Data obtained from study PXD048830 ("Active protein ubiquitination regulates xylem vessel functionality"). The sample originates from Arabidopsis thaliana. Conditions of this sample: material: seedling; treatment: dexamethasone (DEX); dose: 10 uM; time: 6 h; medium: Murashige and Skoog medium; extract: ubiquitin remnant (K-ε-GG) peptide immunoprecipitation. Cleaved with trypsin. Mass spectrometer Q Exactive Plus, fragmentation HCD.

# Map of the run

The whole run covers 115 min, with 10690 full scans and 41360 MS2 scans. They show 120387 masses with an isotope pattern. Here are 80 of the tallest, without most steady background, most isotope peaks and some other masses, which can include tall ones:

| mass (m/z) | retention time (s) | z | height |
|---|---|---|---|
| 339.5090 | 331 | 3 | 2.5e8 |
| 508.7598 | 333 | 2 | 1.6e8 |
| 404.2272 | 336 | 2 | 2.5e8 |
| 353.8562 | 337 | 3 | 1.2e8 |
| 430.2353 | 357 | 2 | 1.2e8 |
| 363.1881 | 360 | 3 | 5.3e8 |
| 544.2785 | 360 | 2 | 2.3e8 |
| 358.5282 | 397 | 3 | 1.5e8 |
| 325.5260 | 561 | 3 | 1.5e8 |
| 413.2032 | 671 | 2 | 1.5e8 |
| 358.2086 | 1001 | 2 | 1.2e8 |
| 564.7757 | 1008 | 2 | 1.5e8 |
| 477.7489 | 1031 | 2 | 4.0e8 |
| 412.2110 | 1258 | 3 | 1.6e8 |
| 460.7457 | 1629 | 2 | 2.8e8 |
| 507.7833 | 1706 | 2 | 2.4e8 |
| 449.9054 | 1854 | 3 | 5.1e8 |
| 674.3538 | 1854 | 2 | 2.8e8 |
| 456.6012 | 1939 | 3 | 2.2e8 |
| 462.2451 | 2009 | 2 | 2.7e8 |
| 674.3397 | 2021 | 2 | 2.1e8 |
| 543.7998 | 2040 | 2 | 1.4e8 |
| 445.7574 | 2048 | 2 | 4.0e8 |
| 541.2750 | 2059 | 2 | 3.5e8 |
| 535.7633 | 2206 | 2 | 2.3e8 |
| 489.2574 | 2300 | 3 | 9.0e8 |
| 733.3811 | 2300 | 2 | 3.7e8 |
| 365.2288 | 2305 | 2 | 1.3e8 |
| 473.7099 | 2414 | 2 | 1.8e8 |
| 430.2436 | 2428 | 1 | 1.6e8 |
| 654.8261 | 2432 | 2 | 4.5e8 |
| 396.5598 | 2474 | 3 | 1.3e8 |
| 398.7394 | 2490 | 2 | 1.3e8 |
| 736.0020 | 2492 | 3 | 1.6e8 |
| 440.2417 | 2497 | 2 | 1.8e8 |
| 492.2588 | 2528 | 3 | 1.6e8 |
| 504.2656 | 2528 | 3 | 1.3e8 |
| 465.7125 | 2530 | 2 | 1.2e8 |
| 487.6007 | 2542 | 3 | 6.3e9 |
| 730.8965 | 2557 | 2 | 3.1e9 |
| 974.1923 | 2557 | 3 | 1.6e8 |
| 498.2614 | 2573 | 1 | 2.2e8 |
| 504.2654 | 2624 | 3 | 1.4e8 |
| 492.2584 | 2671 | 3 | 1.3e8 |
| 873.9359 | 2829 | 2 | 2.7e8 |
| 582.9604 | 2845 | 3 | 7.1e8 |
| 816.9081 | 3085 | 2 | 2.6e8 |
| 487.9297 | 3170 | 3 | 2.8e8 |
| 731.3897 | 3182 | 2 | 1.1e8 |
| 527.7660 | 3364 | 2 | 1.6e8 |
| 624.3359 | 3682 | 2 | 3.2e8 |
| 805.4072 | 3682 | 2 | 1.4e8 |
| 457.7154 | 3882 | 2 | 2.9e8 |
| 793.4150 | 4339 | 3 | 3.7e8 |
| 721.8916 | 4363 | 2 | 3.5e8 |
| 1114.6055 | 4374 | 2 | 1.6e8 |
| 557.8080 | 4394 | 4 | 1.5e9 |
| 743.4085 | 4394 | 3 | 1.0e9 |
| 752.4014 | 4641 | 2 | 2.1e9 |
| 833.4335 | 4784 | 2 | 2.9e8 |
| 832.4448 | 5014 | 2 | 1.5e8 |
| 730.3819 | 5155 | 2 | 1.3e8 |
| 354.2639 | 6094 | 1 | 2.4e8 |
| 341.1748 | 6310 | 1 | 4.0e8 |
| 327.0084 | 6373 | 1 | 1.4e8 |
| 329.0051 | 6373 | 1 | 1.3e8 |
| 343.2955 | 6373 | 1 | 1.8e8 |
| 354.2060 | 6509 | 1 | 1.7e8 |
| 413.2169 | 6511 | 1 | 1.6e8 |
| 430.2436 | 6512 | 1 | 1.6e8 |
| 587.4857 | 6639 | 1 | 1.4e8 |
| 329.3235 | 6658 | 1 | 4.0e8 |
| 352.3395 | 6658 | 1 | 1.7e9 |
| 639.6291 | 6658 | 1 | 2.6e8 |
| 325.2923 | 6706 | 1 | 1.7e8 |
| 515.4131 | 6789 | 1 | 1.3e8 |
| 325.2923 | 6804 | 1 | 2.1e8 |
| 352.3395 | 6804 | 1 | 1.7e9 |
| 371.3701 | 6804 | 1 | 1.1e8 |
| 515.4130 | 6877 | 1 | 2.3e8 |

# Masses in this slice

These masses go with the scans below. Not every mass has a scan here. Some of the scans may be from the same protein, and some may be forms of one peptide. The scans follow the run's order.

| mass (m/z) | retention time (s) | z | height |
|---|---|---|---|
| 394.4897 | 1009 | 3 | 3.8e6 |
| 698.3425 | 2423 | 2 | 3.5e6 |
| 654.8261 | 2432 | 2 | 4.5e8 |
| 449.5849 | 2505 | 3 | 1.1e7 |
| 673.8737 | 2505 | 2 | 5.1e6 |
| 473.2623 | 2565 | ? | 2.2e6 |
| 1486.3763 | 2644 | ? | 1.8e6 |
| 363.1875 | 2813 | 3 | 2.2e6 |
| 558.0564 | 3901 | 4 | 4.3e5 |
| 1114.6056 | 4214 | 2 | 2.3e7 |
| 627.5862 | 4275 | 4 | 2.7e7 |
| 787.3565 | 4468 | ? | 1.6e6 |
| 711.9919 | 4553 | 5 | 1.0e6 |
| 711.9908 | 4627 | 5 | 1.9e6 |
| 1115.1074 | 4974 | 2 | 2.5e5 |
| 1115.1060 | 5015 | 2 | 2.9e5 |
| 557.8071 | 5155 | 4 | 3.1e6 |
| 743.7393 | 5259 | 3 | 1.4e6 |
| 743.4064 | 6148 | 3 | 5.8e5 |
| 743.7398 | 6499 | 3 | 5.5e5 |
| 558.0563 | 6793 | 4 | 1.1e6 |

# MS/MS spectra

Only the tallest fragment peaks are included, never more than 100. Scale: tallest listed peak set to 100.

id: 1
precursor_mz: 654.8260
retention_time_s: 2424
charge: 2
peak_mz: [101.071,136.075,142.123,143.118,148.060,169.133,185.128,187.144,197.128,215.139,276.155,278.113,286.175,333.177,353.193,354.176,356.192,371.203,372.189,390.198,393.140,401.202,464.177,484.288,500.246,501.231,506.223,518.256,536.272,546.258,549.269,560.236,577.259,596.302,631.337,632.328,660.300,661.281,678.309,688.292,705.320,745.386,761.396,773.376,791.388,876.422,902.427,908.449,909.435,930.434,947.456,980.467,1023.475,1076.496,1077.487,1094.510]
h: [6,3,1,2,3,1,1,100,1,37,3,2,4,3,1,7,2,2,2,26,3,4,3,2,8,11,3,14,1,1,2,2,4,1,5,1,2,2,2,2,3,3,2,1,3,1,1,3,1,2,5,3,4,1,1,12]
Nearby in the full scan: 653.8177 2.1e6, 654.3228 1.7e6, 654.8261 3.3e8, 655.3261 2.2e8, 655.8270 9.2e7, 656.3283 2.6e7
Annotated peaks: 148.060 [y1]; 390.198 [y2]; 518.256 [y3]; 631.337 [y4]; 745.386 [y5]; 908.449 [y6]; 1023.475 [y7]; 1094.510 [y8]; 215.139 [b2]; 286.175 [b3]; 401.202 [b4]; 678.309 [b6]; 791.388 [b7]; 372.189 [y2-H2O]; 500.246 [y3-H2O]; 501.231 [y3-NH3]; 1076.496 [y8-H2O]; 1077.487 [y8-NH3]; 197.128 [b2-H2O]; 546.258 [b5-H2O]; 660.300 [b6-H2O]; 661.281 [b6-NH3]; 773.376 [b7-H2O]; 902.427 [b8-NH3]; 187.144 [a2]; 185.128 [int. LA]; 278.113 [int. YN]; 356.192 [int. NIQ]; 371.203 [int. QK(gg)]; 393.140 [int. DYN]; 464.177 [int. ADYN]; 484.288 [int. IQK(gg)]; 506.223 [int. DYNI]; 101.071 [Imm-Q]; 136.075 [Imm-Y]
Possible peptides:
1. TLADYNIQK(gg)E - 99%

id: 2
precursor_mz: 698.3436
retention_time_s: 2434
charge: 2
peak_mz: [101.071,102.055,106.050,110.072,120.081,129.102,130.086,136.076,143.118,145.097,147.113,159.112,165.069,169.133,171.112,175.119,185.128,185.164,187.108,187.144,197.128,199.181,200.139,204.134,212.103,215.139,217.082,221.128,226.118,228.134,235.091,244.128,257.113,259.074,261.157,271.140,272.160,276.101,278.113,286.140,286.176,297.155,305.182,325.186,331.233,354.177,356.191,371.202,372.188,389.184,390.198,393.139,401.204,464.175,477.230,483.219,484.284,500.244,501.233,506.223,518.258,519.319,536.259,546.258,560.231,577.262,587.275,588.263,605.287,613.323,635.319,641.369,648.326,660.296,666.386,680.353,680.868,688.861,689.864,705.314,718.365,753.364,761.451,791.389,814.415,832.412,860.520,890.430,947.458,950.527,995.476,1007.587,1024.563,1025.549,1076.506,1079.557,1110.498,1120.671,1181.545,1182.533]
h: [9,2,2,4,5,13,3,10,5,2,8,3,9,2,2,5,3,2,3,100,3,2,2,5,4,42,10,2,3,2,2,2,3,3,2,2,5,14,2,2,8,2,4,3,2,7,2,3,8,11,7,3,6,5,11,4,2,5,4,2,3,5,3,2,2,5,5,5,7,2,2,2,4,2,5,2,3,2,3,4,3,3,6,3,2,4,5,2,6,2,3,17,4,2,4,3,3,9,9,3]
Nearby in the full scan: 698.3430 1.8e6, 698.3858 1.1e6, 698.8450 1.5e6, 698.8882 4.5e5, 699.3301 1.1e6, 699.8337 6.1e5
Compared with scan 1, this peptide measures about 87.04 Da heavier. Recurring here: scan 1's b2, b3, b4 and b7. Shifted by that mass: that scan's y1 to 235.091 (y2 here), y2 to 477.230 (y3 here), y3 to 605.287 (y4 here), y4 to 718.365 (y5 here), y5 to 832.412 (y6 here).
Annotated peaks: 106.050 [y1]; 235.091 [y2]; 477.230 [y3]; 605.287 [y4]; 718.365 [y5]; 832.412 [y6]; 995.476 [y7]; 1110.498 [y8]; 1181.545 [y9]; 215.139 [b2]; 286.176 [b3]; 401.204 [b4]; 791.389 [b7]; 217.082 [y2-H2O]; 587.275 [y4-H2O]; 588.263 [y4-NH3]; 197.128 [b2-H2O]; 546.258 [b5-H2O]; 660.296 [b6-H2O]; 187.144 [a2]; 185.128 [int. LA]; 200.139 [int. NI-CO]; 228.134 [int. NI]; 278.113 [int. YN]; 354.177 [int. K(gg)E-H2O]; 356.191 [int. NIQ]; 371.202 [int. QK(gg)]; 372.188 [int. K(gg)E]; 393.139 [int. DYN]; 464.175 [int. ADYN]; 484.284 [int. IQK(gg)]; 500.244 [int. QK(gg)E]; 506.223 [int. DYNI]; 101.071 [Imm-Q]; 102.055 [Imm-E]; 136.076 [Imm-Y]
Possible peptides:
1. TLADYNIQK(gg)ES - 99%

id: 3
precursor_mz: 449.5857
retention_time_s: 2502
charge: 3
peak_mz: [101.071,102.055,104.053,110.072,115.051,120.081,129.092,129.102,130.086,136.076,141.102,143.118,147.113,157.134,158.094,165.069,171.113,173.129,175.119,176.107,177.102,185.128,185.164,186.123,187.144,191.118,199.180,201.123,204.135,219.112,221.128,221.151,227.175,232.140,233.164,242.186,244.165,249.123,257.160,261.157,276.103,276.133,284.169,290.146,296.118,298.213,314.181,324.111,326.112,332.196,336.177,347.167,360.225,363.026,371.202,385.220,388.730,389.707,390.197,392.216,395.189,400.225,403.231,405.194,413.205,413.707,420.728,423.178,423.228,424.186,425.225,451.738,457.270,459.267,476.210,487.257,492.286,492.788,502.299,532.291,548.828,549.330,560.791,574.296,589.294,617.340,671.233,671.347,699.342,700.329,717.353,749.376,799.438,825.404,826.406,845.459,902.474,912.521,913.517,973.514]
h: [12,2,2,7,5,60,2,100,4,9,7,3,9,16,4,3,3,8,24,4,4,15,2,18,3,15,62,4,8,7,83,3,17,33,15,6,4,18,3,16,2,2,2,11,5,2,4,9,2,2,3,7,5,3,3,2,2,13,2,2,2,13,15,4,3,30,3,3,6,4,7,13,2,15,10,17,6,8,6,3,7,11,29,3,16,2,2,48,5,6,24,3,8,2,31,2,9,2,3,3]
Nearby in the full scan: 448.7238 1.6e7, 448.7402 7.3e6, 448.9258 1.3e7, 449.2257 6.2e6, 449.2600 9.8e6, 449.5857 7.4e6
Annotated peaks: 175.119 [y1]; 232.140 [y2]; 347.167 [y3]; 476.210 [y4]; 589.294 [y5]; 717.353 [y6]; 423.228 [y7++]; 902.474 [y8]; 451.738 [y8++]; 973.514 [y9]; 487.257 [y9++]; 560.791 [y10++]; 227.175 [b2]; 502.299 [b5]; 158.094 [y1-NH3]; 699.342 [y6-H2O]; 700.329 [y6-NH3]; 492.286 [b9-NH3++]; 199.180 [a2]; 257.160 [int. AGK]; 276.133 [int. FAG]; 314.181 [int. GKQ]; 332.196 [int. IFA]; 385.220 [int. AGKQ]; 101.071 [Imm-Q]; 102.055 [Imm-E]; 120.081 [Imm-F]
Possible peptides:
1. LIFAGKQLEDGR - 99%

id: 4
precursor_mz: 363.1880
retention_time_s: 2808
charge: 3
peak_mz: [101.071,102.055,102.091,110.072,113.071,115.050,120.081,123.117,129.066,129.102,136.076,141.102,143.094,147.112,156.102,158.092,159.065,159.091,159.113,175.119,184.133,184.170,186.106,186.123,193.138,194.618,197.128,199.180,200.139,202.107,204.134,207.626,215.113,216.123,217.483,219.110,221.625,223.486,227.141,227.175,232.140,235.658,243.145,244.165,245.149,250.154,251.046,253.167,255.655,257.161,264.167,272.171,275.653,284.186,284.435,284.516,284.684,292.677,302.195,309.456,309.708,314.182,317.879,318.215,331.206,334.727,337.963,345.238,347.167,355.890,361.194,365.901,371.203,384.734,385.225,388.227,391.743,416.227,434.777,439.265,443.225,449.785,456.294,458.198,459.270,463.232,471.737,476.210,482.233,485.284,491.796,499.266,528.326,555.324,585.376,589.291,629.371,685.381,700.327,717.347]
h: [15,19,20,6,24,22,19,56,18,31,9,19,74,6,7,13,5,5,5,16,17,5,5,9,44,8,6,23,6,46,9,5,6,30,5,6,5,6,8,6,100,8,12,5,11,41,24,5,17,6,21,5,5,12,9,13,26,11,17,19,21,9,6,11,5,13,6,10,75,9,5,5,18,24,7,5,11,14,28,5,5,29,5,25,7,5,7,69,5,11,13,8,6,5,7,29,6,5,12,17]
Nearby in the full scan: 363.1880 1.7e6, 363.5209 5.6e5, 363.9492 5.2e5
Against scan 3, the neutral mass is about 259.19 Da lighter. Recurring here: scan 3's y1, y2, y3, y4, y5 and y6.
Annotated peaks: 175.119 [y1]; 232.140 [y2]; 347.167 [y3]; 476.210 [y4]; 589.291 [y5]; 717.347 [y6]; 129.066 [b2]; 371.203 [b3]; 186.106 [b3++]; 499.266 [b4]; 158.092 [y1-NH3]; 215.113 [y2-NH3]; 458.198 [y4-H2O]; 700.327 [y6-NH3]; 471.737 [y7-NH3++]; 482.233 [b4-NH3]; 101.071 [a2]; 102.055 [Imm-E]
Possible peptides:
1. AGK(gg)QLEDGR - 99%

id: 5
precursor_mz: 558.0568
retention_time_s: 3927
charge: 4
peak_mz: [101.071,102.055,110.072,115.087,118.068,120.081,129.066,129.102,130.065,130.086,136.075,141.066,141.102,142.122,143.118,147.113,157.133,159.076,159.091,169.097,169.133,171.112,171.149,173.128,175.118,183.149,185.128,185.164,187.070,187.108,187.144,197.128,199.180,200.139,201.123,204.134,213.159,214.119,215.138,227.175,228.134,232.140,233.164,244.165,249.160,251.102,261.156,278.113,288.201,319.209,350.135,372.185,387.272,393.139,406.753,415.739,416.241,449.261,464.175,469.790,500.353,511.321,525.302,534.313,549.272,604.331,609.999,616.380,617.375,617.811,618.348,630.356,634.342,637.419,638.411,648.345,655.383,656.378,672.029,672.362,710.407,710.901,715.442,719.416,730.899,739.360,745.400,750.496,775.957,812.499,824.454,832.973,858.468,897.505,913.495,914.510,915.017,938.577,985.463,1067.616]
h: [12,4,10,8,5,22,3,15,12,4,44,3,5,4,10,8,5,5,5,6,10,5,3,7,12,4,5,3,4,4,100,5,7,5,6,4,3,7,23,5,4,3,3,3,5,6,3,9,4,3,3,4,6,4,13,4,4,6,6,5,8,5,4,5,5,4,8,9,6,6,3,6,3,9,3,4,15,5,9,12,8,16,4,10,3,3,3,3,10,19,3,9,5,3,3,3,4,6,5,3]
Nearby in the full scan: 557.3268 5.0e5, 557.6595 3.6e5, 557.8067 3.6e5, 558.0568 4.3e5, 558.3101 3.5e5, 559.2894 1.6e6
Annotated peaks: 175.118 [y1]; 288.201 [y2]; 387.272 [y3]; 500.353 [y4]; 637.419 [y5]; 319.209 [y5++]; 750.496 [y6]; 938.577 [y8]; 469.790 [y8++]; 1067.616 [y9]; 534.313 [y9++]; 655.383 [y10++]; 719.416 [y11++]; 775.957 [y12++]; 915.017 [y14++]; 672.362 [y16+++]; 215.138 [b2]; 525.302 [y9-H2O++]; 710.407 [y11-H2O++]; 710.901 [y11-NH3++]; 824.454 [y13-H2O++]; 197.128 [b2-H2O]; 187.144 [a2]; 157.133 [int. LA-CO]; 159.076 [int. AD-CO]; 185.128 [int. LA]; 185.164 [int. LV-CO]; 187.070 [int. AD]; 213.159 [int. LV]; 350.135 [int. ADY]; 372.185 [int. K(gg)E]; 101.071 [Imm-Q]; 102.055 [Imm-E]; 110.072 [Imm-H]; 136.075 [Imm-Y]
Possible peptides:
1. TLADYDIQK(gg)ESTLHLVLR - 90%

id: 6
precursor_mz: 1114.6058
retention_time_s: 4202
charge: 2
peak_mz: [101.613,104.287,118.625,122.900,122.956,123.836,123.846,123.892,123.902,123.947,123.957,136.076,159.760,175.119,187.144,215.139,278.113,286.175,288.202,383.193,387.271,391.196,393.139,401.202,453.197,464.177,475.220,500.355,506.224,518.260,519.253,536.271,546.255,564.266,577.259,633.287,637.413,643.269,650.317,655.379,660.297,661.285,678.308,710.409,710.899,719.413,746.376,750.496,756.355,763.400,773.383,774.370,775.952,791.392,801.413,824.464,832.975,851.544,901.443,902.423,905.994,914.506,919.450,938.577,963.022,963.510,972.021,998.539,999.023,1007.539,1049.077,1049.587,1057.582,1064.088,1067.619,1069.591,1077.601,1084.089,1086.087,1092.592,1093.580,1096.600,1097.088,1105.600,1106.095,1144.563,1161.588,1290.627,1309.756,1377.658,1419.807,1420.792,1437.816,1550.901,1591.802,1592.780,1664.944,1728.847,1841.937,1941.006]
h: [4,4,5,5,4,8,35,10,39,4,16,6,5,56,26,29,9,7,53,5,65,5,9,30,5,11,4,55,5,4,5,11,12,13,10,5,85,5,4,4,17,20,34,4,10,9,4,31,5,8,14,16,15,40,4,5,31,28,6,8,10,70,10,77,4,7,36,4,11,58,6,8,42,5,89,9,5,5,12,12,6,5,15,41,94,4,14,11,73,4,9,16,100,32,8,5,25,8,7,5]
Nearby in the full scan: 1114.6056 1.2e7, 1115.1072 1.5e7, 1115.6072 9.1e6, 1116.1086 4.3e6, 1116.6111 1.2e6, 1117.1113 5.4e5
Annotated peaks: 175.119 [y1]; 288.202 [y2]; 387.271 [y3]; 500.355 [y4]; 637.413 [y5]; 750.496 [y6]; 851.544 [y7]; 938.577 [y8]; 1067.619 [y9]; 1309.756 [y10]; 655.379 [y10++]; 1437.816 [y11]; 719.413 [y11++]; 1550.901 [y12]; 775.952 [y12++]; 1664.944 [y13]; 832.975 [y13++]; 914.506 [y14++]; 972.021 [y15++]; 1007.539 [y16++]; 1064.088 [y17++]; 215.139 [b2]; 286.175 [b3]; 401.202 [b4]; 564.266 [b5]; 678.308 [b6]; 791.392 [b7]; 919.450 [b8]; 1161.588 [b9]; 1290.627 [b10]; 1377.658 [b11]; 1591.802 [b13]; 1728.847 [b14]; 1841.937 [b15]; 1941.006 [b16]; 1419.807 [y11-H2O]; 1420.792 [y11-NH3]; 710.409 [y11-H2O++]; 710.899 [y11-NH3++]; 824.464 [y13-NH3++]; 905.994 [y14-NH3++]; 963.022 [y15-H2O++]; 963.510 [y15-NH3++]; 998.539 [y16-H2O++]; 999.023 [y16-NH3++]; 383.193 [b4-H2O]; 546.255 [b5-H2O]; 660.297 [b6-H2O]; 661.285 [b6-NH3]; 773.383 [b7-H2O]; 774.370 [b7-NH3]; 901.443 [b8-H2O]; 902.423 [b8-NH3]; 1144.563 [b9-NH3]; 187.144 [a2]; 536.271 [a5]; 650.317 [a6]; 763.400 [a7]; 1105.600 [p-H2O++]; 1106.095 [p-NH3++]; 278.113 [int. YN]; 391.196 [int. YNI]; 393.139 [int. DYN]; 464.177 [int. ADYN]; 506.224 [int. DYNI]; 519.253 [int. YNIQ]; 136.076 [Imm-Y]
Possible peptides:
1. TLADYNIQK(gg)ESTLHLVLR - 50%
2. TLADYNIQK(gg)ESTLHLVIR - 50%

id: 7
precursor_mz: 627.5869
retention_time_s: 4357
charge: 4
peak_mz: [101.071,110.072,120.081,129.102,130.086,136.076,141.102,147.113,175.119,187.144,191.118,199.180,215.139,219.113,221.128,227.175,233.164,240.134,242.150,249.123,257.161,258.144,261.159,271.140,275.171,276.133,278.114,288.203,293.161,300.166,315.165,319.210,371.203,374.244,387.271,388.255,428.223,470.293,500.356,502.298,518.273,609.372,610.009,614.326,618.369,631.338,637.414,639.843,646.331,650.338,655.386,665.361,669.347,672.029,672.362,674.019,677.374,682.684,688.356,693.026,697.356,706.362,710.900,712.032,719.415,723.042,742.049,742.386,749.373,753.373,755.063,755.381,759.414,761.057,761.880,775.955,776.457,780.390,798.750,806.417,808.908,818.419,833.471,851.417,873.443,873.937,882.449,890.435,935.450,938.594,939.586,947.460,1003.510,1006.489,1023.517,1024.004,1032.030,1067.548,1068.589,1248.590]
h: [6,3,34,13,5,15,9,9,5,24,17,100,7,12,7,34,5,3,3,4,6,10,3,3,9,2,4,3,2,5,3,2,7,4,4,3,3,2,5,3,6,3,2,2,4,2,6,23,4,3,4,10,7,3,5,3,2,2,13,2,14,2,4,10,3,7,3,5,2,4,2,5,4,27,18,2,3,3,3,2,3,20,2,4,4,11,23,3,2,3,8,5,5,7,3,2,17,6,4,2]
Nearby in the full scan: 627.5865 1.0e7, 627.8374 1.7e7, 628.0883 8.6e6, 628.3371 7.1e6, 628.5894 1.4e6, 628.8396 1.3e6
Compared with scan 3, the neutral mass is about 1160.58 Da heavier. Recurring here: that scan's b2 and b5. Moved by the same mass, divided by the ion's charge: that scan's y8++ to 1032.030 (y17++ here), y9++ to 1067.548 (y18++ here).
Annotated peaks: 147.113 [y1]; 275.171 [y2]; 388.255 [y3]; 665.361 [y5]; 780.390 [y6]; 851.417 [y7]; 639.843 [y11++]; 697.356 [y12++]; 761.880 [y13++]; 818.419 [y14++]; 882.449 [y15++]; 1032.030 [y17++]; 688.356 [y17+++]; 1067.548 [y18++]; 712.032 [y18+++]; 761.057 [y19+++]; 798.750 [y20+++]; 227.175 [b2]; 374.244 [b3]; 502.298 [b5]; 1003.510 [b17++]; 669.347 [b17+++]; 129.102 [y1-H2O]; 130.086 [y1-NH3]; 257.161 [y2-H2O]; 258.144 [y2-NH3]; 873.443 [y15-H2O++]; 873.937 [y15-NH3++]; 1023.517 [y17-NH3++]; 199.180 [a2]; 187.144 [int. TL-CO]; 191.118 [int. FA-CO]; 215.139 [int. TL]; 219.113 [int. FA]; 233.164 [int. IF-CO]; 242.150 [int. QL]; 261.159 [int. IF]; 276.133 [int. FAG]; 278.114 [int. YN]; 300.166 [int. GK(gg)]; 371.203 [int. K(gg)Q]; 428.223 [int. GK(gg)Q]; 518.273 [int. FAGK(gg)]; 101.071 [Imm-Q]; 120.081 [Imm-F]; 136.076 [Imm-Y]
Possible peptides:
1. LIFAGK(gg)QLEDGRTLADYNIQK - 99%

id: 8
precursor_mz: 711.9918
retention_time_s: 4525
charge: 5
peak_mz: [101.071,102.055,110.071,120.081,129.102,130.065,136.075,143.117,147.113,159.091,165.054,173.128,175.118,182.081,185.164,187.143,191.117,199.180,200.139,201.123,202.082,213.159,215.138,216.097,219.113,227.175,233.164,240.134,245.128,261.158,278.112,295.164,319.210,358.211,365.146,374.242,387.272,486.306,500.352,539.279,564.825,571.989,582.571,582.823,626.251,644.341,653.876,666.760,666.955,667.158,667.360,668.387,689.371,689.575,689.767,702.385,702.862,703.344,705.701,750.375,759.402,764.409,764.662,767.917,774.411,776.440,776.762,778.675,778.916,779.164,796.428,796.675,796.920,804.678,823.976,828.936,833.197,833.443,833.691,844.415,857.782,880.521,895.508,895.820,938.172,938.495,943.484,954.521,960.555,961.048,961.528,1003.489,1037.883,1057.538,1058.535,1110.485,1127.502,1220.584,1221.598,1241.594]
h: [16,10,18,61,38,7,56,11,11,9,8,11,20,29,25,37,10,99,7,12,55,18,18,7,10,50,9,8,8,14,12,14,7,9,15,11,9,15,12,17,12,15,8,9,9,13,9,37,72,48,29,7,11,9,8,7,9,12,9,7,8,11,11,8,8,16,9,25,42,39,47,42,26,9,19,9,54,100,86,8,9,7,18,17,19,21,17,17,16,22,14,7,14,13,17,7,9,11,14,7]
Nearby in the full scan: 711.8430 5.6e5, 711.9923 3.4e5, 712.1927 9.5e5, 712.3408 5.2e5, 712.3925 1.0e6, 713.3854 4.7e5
Annotated peaks: 175.118 [y1]; 387.272 [y3]; 500.352 [y4]; 319.210 [y5++]; 571.989 [y14+++]; 776.440 [y20+++]; 857.782 [y22+++]; 938.172 [y24+++]; 1037.883 [y26+++]; 666.760 [y28^5]; 689.371 [y29^5]; 227.175 [b2]; 374.242 [b3]; 653.876 [y11-NH3++]; 199.180 [a2]; 101.071 [Imm-Q]; 102.055 [Imm-E]; 110.071 [Imm-H]; 120.081 [Imm-F]; 136.075 [Imm-Y]; 666.955 [y28^5 isotope]; 667.158 [y28^5 2nd isotope]; 667.360 [y28^5 3rd isotope]; 689.575 [y29^5 isotope]
Possible peptides:
1. LIFAGK(gg)QLEDGRTLADYNIQKESTLHLVLR - 45%
2. LIFAGK(gg)QLEDGRTLADYNIQKESTLHLVIR - 45%

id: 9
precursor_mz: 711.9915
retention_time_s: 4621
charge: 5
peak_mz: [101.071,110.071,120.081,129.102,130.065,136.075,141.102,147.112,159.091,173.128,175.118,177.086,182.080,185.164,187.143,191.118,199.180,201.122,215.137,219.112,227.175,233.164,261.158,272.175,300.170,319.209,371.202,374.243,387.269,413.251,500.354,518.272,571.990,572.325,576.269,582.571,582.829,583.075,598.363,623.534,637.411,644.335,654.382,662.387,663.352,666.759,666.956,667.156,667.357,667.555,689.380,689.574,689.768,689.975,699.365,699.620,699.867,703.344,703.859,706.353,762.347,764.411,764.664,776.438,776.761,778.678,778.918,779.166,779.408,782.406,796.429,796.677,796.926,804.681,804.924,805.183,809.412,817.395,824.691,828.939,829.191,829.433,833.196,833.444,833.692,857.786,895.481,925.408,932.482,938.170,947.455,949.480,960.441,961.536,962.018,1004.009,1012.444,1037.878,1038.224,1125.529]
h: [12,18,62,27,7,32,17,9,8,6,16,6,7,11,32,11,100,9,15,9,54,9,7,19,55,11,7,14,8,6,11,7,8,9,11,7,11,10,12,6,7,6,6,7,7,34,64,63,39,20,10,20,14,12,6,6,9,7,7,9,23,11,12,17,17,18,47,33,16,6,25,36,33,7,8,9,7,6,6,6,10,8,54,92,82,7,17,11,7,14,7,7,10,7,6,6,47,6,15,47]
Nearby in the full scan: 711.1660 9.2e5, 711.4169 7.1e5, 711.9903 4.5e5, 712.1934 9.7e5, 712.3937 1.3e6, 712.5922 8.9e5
Annotated peaks: 175.118 [y1]; 387.269 [y3]; 500.354 [y4]; 637.411 [y5]; 319.209 [y5++]; 598.363 [y10++]; 662.387 [y11++]; 571.990 [y14+++]; 776.438 [y20+++]; 857.786 [y22+++]; 895.481 [y23+++]; 938.170 [y24+++]; 1037.878 [y26+++]; 666.759 [y28^5]; 227.175 [b2]; 374.243 [b3]; 199.180 [a2]; 371.202 [int. AGK(gg)]; 518.272 [int. FAGK(gg)]; 101.071 [Imm-Q]; 110.071 [Imm-H]; 120.081 [Imm-F]; 136.075 [Imm-Y]; 572.325 [y14+++ isotope]; 666.956 [y28^5 isotope]; 667.156 [y28^5 2nd isotope]; 667.357 [y28^5 3rd isotope]
Possible peptides:
1. LIFAGK(gg)QLEDGRTLADYNIQKESTLHLVLR - 45%
2. LIFAGK(gg)QLEDGRTLADYNIQKESTLHLVIR - 45%

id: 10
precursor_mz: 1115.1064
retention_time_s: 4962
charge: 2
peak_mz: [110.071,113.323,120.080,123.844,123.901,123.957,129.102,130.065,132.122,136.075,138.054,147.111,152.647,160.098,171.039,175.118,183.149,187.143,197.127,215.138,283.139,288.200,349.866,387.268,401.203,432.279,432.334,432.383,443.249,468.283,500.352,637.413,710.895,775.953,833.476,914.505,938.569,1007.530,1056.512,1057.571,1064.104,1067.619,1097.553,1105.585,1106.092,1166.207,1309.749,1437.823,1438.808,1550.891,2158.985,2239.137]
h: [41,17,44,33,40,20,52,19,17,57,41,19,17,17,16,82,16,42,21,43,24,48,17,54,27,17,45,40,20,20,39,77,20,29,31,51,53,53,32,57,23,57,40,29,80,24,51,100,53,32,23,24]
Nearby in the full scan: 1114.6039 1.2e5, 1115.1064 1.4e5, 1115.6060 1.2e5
The same neutral mass as scan 5, at another charge, but 17 min later. Recurring here: that scan's y1, y2, y3, y4, y5, y8, y9 and y12++.
Annotated peaks: 175.118 [y1]; 288.200 [y2]; 387.268 [y3]; 500.352 [y4]; 637.413 [y5]; 938.569 [y8]; 1067.619 [y9]; 1309.749 [y10]; 1437.823 [y11]; 1550.891 [y12]; 775.953 [y12++]; 833.476 [y13++]; 215.138 [b2]; 401.203 [b4]; 710.895 [y11-NH3++]; 197.127 [b2-H2O]; 187.143 [a2]; 1106.092 [p-H2O++]; 110.071 [Imm-H]; 136.075 [Imm-Y]
Possible peptides:
1. TLADYDIQK(gg)ESTLHLVLR - 90%

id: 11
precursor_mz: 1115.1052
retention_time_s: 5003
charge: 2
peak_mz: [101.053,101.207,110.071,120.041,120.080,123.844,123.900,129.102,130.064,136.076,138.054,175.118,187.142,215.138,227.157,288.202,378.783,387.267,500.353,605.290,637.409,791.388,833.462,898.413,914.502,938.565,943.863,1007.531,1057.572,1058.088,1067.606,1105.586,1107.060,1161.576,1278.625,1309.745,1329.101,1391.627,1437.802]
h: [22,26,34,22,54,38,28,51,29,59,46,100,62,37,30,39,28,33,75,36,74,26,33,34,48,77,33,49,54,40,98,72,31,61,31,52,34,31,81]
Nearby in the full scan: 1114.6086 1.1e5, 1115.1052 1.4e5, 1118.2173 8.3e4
The same neutral mass as scan 5, at another charge, but 18 min later. Shared peaks include that scan's b2, y1, y2, y3, y4, y5, y8 and y9.
Annotated peaks: 175.118 [y1]; 288.202 [y2]; 387.267 [y3]; 500.353 [y4]; 637.409 [y5]; 938.565 [y8]; 1067.606 [y9]; 1309.745 [y10]; 1437.802 [y11]; 833.462 [y13++]; 215.138 [b2]; 187.142 [a2]; 110.071 [Imm-H]; 136.076 [Imm-Y]
Possible peptides:
1. TLADYDIQK(gg)ESTLHLVLR - 90%

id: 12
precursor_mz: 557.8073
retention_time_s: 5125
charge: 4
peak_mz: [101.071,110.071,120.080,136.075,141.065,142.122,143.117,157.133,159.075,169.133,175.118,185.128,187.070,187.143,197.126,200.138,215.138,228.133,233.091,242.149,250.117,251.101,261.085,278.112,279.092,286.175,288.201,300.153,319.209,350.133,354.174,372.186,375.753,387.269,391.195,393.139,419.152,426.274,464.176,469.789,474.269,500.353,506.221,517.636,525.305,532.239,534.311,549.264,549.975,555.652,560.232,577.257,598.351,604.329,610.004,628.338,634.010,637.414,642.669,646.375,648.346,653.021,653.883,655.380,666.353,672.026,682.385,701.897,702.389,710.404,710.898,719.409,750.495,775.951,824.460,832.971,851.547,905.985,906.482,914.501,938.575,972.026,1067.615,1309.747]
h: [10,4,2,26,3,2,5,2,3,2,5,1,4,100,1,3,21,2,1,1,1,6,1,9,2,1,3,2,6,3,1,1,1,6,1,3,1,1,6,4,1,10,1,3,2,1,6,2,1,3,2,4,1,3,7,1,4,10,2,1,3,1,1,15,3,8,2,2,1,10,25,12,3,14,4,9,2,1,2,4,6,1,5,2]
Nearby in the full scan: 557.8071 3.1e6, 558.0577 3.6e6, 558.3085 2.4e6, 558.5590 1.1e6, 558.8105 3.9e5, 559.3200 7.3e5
Annotated peaks: 175.118 [y1]; 288.201 [y2]; 387.269 [y3]; 500.353 [y4]; 637.414 [y5]; 319.209 [y5++]; 750.495 [y6]; 375.753 [y6++]; 851.547 [y7]; 426.274 [y7++]; 938.575 [y8]; 469.789 [y8++]; 1067.615 [y9]; 534.311 [y9++]; 1309.747 [y10]; 655.380 [y10++]; 719.409 [y11++]; 775.951 [y12++]; 517.636 [y12+++]; 832.971 [y13++]; 555.652 [y13+++]; 914.501 [y14++]; 610.004 [y14+++]; 648.346 [y15+++]; 672.026 [y16+++]; 215.138 [b2]; 286.175 [b3]; 525.305 [y9-H2O++]; 646.375 [y10-H2O++]; 710.404 [y11-H2O++]; 710.898 [y11-NH3++]; 824.460 [y13-NH3++]; 905.985 [y14-NH3++]; 197.126 [b2-H2O]; 187.143 [a2]; 157.133 [int. LA-CO]; 159.075 [int. AD-CO]; 185.128 [int. LA]; 187.070 [int. AD]; 200.138 [int. NI-CO]; 228.133 [int. NI]; 242.149 [int. IQ]; 250.117 [int. YN-CO]; 278.112 [int. YN]; 300.153 [int. LAD]; 350.133 [int. ADY]; 354.174 [int. K(gg)E-H2O]; 372.186 [int. K(gg)E]; 391.195 [int. YNI]; 393.139 [int. DYN]; 464.176 [int. ADYN]; 506.221 [int. DYNI]; 101.071 [Imm-Q]; 110.071 [Imm-H]; 136.075 [Imm-Y]; 906.482 [y14-NH3++ isotope]
Possible peptides:
1. TLADYNIQK(gg)ESTLHLVLR - 50%
2. TLADYNIQK(gg)ESTLHLVIR - 50%

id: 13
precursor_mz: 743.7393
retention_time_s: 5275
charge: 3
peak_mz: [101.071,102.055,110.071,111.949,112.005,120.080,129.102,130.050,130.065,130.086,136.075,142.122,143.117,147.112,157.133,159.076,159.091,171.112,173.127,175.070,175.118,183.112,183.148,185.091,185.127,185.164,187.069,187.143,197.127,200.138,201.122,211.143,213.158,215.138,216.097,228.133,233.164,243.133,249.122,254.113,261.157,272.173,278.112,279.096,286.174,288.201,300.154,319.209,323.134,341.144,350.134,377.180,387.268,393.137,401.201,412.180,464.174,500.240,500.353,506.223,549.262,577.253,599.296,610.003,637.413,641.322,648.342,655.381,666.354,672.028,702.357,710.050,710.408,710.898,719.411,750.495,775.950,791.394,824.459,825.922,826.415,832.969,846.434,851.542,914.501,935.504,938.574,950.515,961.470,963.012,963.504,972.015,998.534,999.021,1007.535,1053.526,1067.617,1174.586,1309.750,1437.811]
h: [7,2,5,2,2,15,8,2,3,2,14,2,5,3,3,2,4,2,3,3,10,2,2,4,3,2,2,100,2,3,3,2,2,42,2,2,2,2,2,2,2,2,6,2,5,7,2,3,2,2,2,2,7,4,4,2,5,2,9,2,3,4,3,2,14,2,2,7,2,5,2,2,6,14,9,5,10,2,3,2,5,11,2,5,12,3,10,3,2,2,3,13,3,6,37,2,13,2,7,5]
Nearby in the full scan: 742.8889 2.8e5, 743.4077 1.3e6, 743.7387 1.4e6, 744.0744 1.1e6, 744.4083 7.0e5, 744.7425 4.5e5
Same neutral mass as scan 11, at another charge, but 5 min later. The peaks in common include scan 11's y2, y3, y4, y5, y8, y9, y10 and y11.
Annotated peaks: 175.118 [y1]; 288.201 [y2]; 387.268 [y3]; 500.353 [y4]; 637.413 [y5]; 319.209 [y5++]; 750.495 [y6]; 851.542 [y7]; 938.574 [y8]; 1067.617 [y9]; 1309.750 [y10]; 655.381 [y10++]; 1437.811 [y11]; 719.411 [y11++]; 775.950 [y12++]; 710.050 [y17+++]; 215.138 [b2]; 286.174 [b3]; 401.201 [b4]; 710.408 [y11-H2O++]; 710.898 [y11-NH3++]; 824.459 [y13-H2O++]; 963.504 [y15-H2O++]; 999.021 [y16-H2O++]; 197.127 [b2-H2O]; 187.143 [a2]; 157.133 [int. LA-CO]; 159.076 [int. AD-CO]; 185.127 [int. LA]; 185.164 [int. LV-CO]; 187.069 [int. AD]; 213.158 [int. LV]; 279.096 [int. DY]; 300.154 [int. LAD]; 350.134 [int. ADY]; 101.071 [Imm-Q]; 102.055 [Imm-E]; 110.071 [Imm-H]; 136.075 [Imm-Y]
Possible peptides:
1. TLADYDIQK(gg)ESTLHLVLR - 90%

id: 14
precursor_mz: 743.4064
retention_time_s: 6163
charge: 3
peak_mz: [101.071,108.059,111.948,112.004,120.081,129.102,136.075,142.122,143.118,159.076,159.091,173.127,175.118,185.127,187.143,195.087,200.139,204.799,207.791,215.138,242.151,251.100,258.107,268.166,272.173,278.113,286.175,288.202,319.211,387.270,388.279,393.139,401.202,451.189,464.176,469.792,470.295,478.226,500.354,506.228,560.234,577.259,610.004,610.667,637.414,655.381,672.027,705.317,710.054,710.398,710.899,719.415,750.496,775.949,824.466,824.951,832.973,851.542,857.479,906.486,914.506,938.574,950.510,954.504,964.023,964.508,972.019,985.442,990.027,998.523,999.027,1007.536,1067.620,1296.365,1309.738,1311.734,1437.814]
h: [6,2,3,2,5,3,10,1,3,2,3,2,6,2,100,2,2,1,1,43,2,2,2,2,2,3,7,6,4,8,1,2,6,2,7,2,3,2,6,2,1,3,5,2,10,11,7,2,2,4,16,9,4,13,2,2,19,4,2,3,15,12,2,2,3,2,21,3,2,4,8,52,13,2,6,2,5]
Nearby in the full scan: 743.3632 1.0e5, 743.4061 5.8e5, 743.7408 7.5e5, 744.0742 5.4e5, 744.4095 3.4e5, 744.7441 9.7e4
Annotated peaks: 175.118 [y1]; 288.202 [y2]; 387.270 [y3]; 500.354 [y4]; 637.414 [y5]; 319.211 [y5++]; 750.496 [y6]; 851.542 [y7]; 938.574 [y8]; 469.792 [y8++]; 1067.620 [y9]; 655.381 [y10++]; 1437.814 [y11]; 719.415 [y11++]; 775.949 [y12++]; 832.973 [y13++]; 914.506 [y14++]; 972.019 [y15++]; 1007.536 [y16++]; 672.027 [y16+++]; 215.138 [b2]; 286.175 [b3]; 401.202 [b4]; 710.899 [y11-NH3++]; 824.466 [y13-NH3++]; 998.523 [y16-H2O++]; 999.027 [y16-NH3++]; 268.166 [b3-H2O]; 187.143 [a2]; 185.127 [int. LA]; 242.151 [int. IQ]; 278.113 [int. YN]; 393.139 [int. DYN]; 464.176 [int. ADYN]; 101.071 [Imm-Q]; 136.075 [Imm-Y]
Possible peptides:
1. TLADYNIQK(gg)ESTLHLVLR - 50%
2. TLADYNIQK(gg)ESTLHLVIR - 50%

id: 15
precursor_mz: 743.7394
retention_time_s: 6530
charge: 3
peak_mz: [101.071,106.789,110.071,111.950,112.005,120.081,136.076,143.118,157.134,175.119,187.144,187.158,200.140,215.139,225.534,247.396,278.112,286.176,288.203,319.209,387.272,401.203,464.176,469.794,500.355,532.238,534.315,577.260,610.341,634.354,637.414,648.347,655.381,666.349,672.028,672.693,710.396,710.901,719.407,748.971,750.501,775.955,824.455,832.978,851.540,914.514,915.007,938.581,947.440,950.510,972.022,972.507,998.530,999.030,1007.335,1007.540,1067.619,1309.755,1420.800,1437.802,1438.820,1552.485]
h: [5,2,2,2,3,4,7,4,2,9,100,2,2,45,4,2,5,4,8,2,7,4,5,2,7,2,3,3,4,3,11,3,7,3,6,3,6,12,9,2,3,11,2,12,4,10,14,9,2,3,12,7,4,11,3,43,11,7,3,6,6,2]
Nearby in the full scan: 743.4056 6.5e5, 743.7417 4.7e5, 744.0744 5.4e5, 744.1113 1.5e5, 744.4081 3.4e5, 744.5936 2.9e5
Same precursor as scan 13, but 21 min later. Shared peaks include that scan's y7, y8, y9, y10, y10++, y11, y11++ and y12++.
Annotated peaks: 175.119 [y1]; 288.203 [y2]; 387.272 [y3]; 500.355 [y4]; 637.414 [y5]; 319.209 [y5++]; 750.501 [y6]; 851.540 [y7]; 938.581 [y8]; 469.794 [y8++]; 1067.619 [y9]; 534.315 [y9++]; 1309.755 [y10]; 655.381 [y10++]; 1437.802 [y11]; 719.407 [y11++]; 775.955 [y12++]; 915.007 [y14++]; 972.507 [y15++]; 215.139 [b2]; 286.176 [b3]; 401.203 [b4]; 1420.800 [y11-NH3]; 710.396 [y11-H2O++]; 710.901 [y11-NH3++]; 824.455 [y13-H2O++]; 999.030 [y16-H2O++]; 187.144 [a2]; 101.071 [Imm-Q]; 110.071 [Imm-H]; 136.076 [Imm-Y]
Possible peptides:
1. TLADYDIQK(gg)ESTLHLVLR - 90%

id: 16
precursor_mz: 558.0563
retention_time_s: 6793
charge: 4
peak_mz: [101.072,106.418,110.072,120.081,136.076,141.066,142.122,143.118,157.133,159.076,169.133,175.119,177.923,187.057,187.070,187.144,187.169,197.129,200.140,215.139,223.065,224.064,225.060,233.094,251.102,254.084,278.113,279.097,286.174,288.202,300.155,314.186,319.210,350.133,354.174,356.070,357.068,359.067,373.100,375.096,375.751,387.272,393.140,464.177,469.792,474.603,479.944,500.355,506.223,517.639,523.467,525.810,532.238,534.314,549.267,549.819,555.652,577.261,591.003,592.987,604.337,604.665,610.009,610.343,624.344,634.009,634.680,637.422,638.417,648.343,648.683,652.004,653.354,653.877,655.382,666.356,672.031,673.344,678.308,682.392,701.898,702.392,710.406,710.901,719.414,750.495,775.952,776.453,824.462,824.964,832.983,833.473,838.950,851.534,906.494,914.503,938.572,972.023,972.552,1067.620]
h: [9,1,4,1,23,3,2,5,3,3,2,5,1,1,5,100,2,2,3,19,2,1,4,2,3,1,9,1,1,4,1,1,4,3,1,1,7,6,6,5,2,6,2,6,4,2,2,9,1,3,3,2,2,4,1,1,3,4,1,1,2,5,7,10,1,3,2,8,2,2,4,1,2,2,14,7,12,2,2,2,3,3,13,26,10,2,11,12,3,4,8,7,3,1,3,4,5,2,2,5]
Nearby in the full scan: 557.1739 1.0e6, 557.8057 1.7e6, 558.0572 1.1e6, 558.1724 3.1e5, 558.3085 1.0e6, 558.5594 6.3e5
The same neutral mass as scan 13, in a different charge state, but 25 min later. The peaks in common include that scan's y5++, y6, y7, y8, y9, y10++, y11++ and y12++.
Annotated peaks: 175.119 [y1]; 288.202 [y2]; 387.272 [y3]; 500.355 [y4]; 637.422 [y5]; 319.210 [y5++]; 750.495 [y6]; 375.751 [y6++]; 851.534 [y7]; 938.572 [y8]; 469.792 [y8++]; 1067.620 [y9]; 534.314 [y9++]; 655.382 [y10++]; 719.414 [y11++]; 479.944 [y11+++]; 775.952 [y12++]; 517.639 [y12+++]; 833.473 [y13++]; 610.343 [y14+++]; 648.683 [y15+++]; 215.139 [b2]; 286.174 [b3]; 525.810 [y9-NH3++]; 710.406 [y11-H2O++]; 710.901 [y11-NH3++]; 824.462 [y13-H2O++]; 824.964 [y13-NH3++]; 906.494 [y14-NH3++]; 197.129 [b2-H2O]; 187.144 [a2]; 159.076 [int. AD-CO]; 187.070 [int. AD]; 251.102 [int. DY-CO]; 279.097 [int. DY]; 300.155 [int. LAD]; 350.133 [int. ADY]; 101.072 [Imm-Q]; 110.072 [Imm-H]; 136.076 [Imm-Y]; 776.453 [y12++ isotope]
Possible peptides:
1. TLADYDIQK(gg)ESTLHLVLR - 90%

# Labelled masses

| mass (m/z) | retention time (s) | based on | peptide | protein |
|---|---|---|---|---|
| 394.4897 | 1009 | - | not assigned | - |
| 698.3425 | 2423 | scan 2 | TLADYNIQK(gg)ES | RUB2 (or a close relative) |
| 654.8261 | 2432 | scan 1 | TLADYNIQK(gg)E | RUB2 (or a close relative) |
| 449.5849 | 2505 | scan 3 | LIFAGKQLEDGR | RUB2 (or a close relative) |
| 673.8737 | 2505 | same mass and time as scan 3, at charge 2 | LIFAGKQLEDGR | RUB2 (or a close relative) |
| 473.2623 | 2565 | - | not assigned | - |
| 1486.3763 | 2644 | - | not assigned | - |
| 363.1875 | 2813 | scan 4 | AGK(gg)QLEDGR | RUB2 (or a close relative) |
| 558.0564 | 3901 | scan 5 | TLADYDIQK(gg)ESTLHLVLR | RUB2 (or a close relative) |
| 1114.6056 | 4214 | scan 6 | TLADYNIQK(gg)ESTLHLVLR (I or L uncertain) | RUB2 (or a close relative) |
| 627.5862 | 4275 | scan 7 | LIFAGK(gg)QLEDGRTLADYNIQK | RUB2 (or a close relative) |
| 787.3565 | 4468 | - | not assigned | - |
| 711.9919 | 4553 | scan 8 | LIFAGK(gg)QLEDGRTLADYNIQKESTLHLVLR (I or L uncertain) | RUB2 (or a close relative) |
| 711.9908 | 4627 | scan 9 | LIFAGK(gg)QLEDGRTLADYNIQKESTLHLVLR (I or L uncertain) | RUB2 (or a close relative) |
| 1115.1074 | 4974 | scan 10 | TLADYDIQK(gg)ESTLHLVLR | RUB2 (or a close relative) |
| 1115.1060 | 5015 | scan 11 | TLADYDIQK(gg)ESTLHLVLR | RUB2 (or a close relative) |
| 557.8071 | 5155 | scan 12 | TLADYNIQK(gg)ESTLHLVLR (I or L uncertain) | RUB2 (or a close relative) |
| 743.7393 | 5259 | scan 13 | TLADYDIQK(gg)ESTLHLVLR | RUB2 (or a close relative) |
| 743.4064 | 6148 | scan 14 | TLADYNIQK(gg)ESTLHLVLR (I or L uncertain) | RUB2 (or a close relative) |
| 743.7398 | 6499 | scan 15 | TLADYDIQK(gg)ESTLHLVLR | RUB2 (or a close relative) |
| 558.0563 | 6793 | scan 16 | TLADYDIQK(gg)ESTLHLVLR | RUB2 (or a close relative) |

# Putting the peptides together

- Scans 1, 2, 3, 4, 5, 6, 7, 8, 9, 10, 11, 12, 13, 14, 15 and 16: 8 peptides of Ubiquitin-NEDD8-like protein RUB2 (RUB2, Q8RUC6). These scans cover residues 43-72 of its 154 residues. Each could also come from a close relative.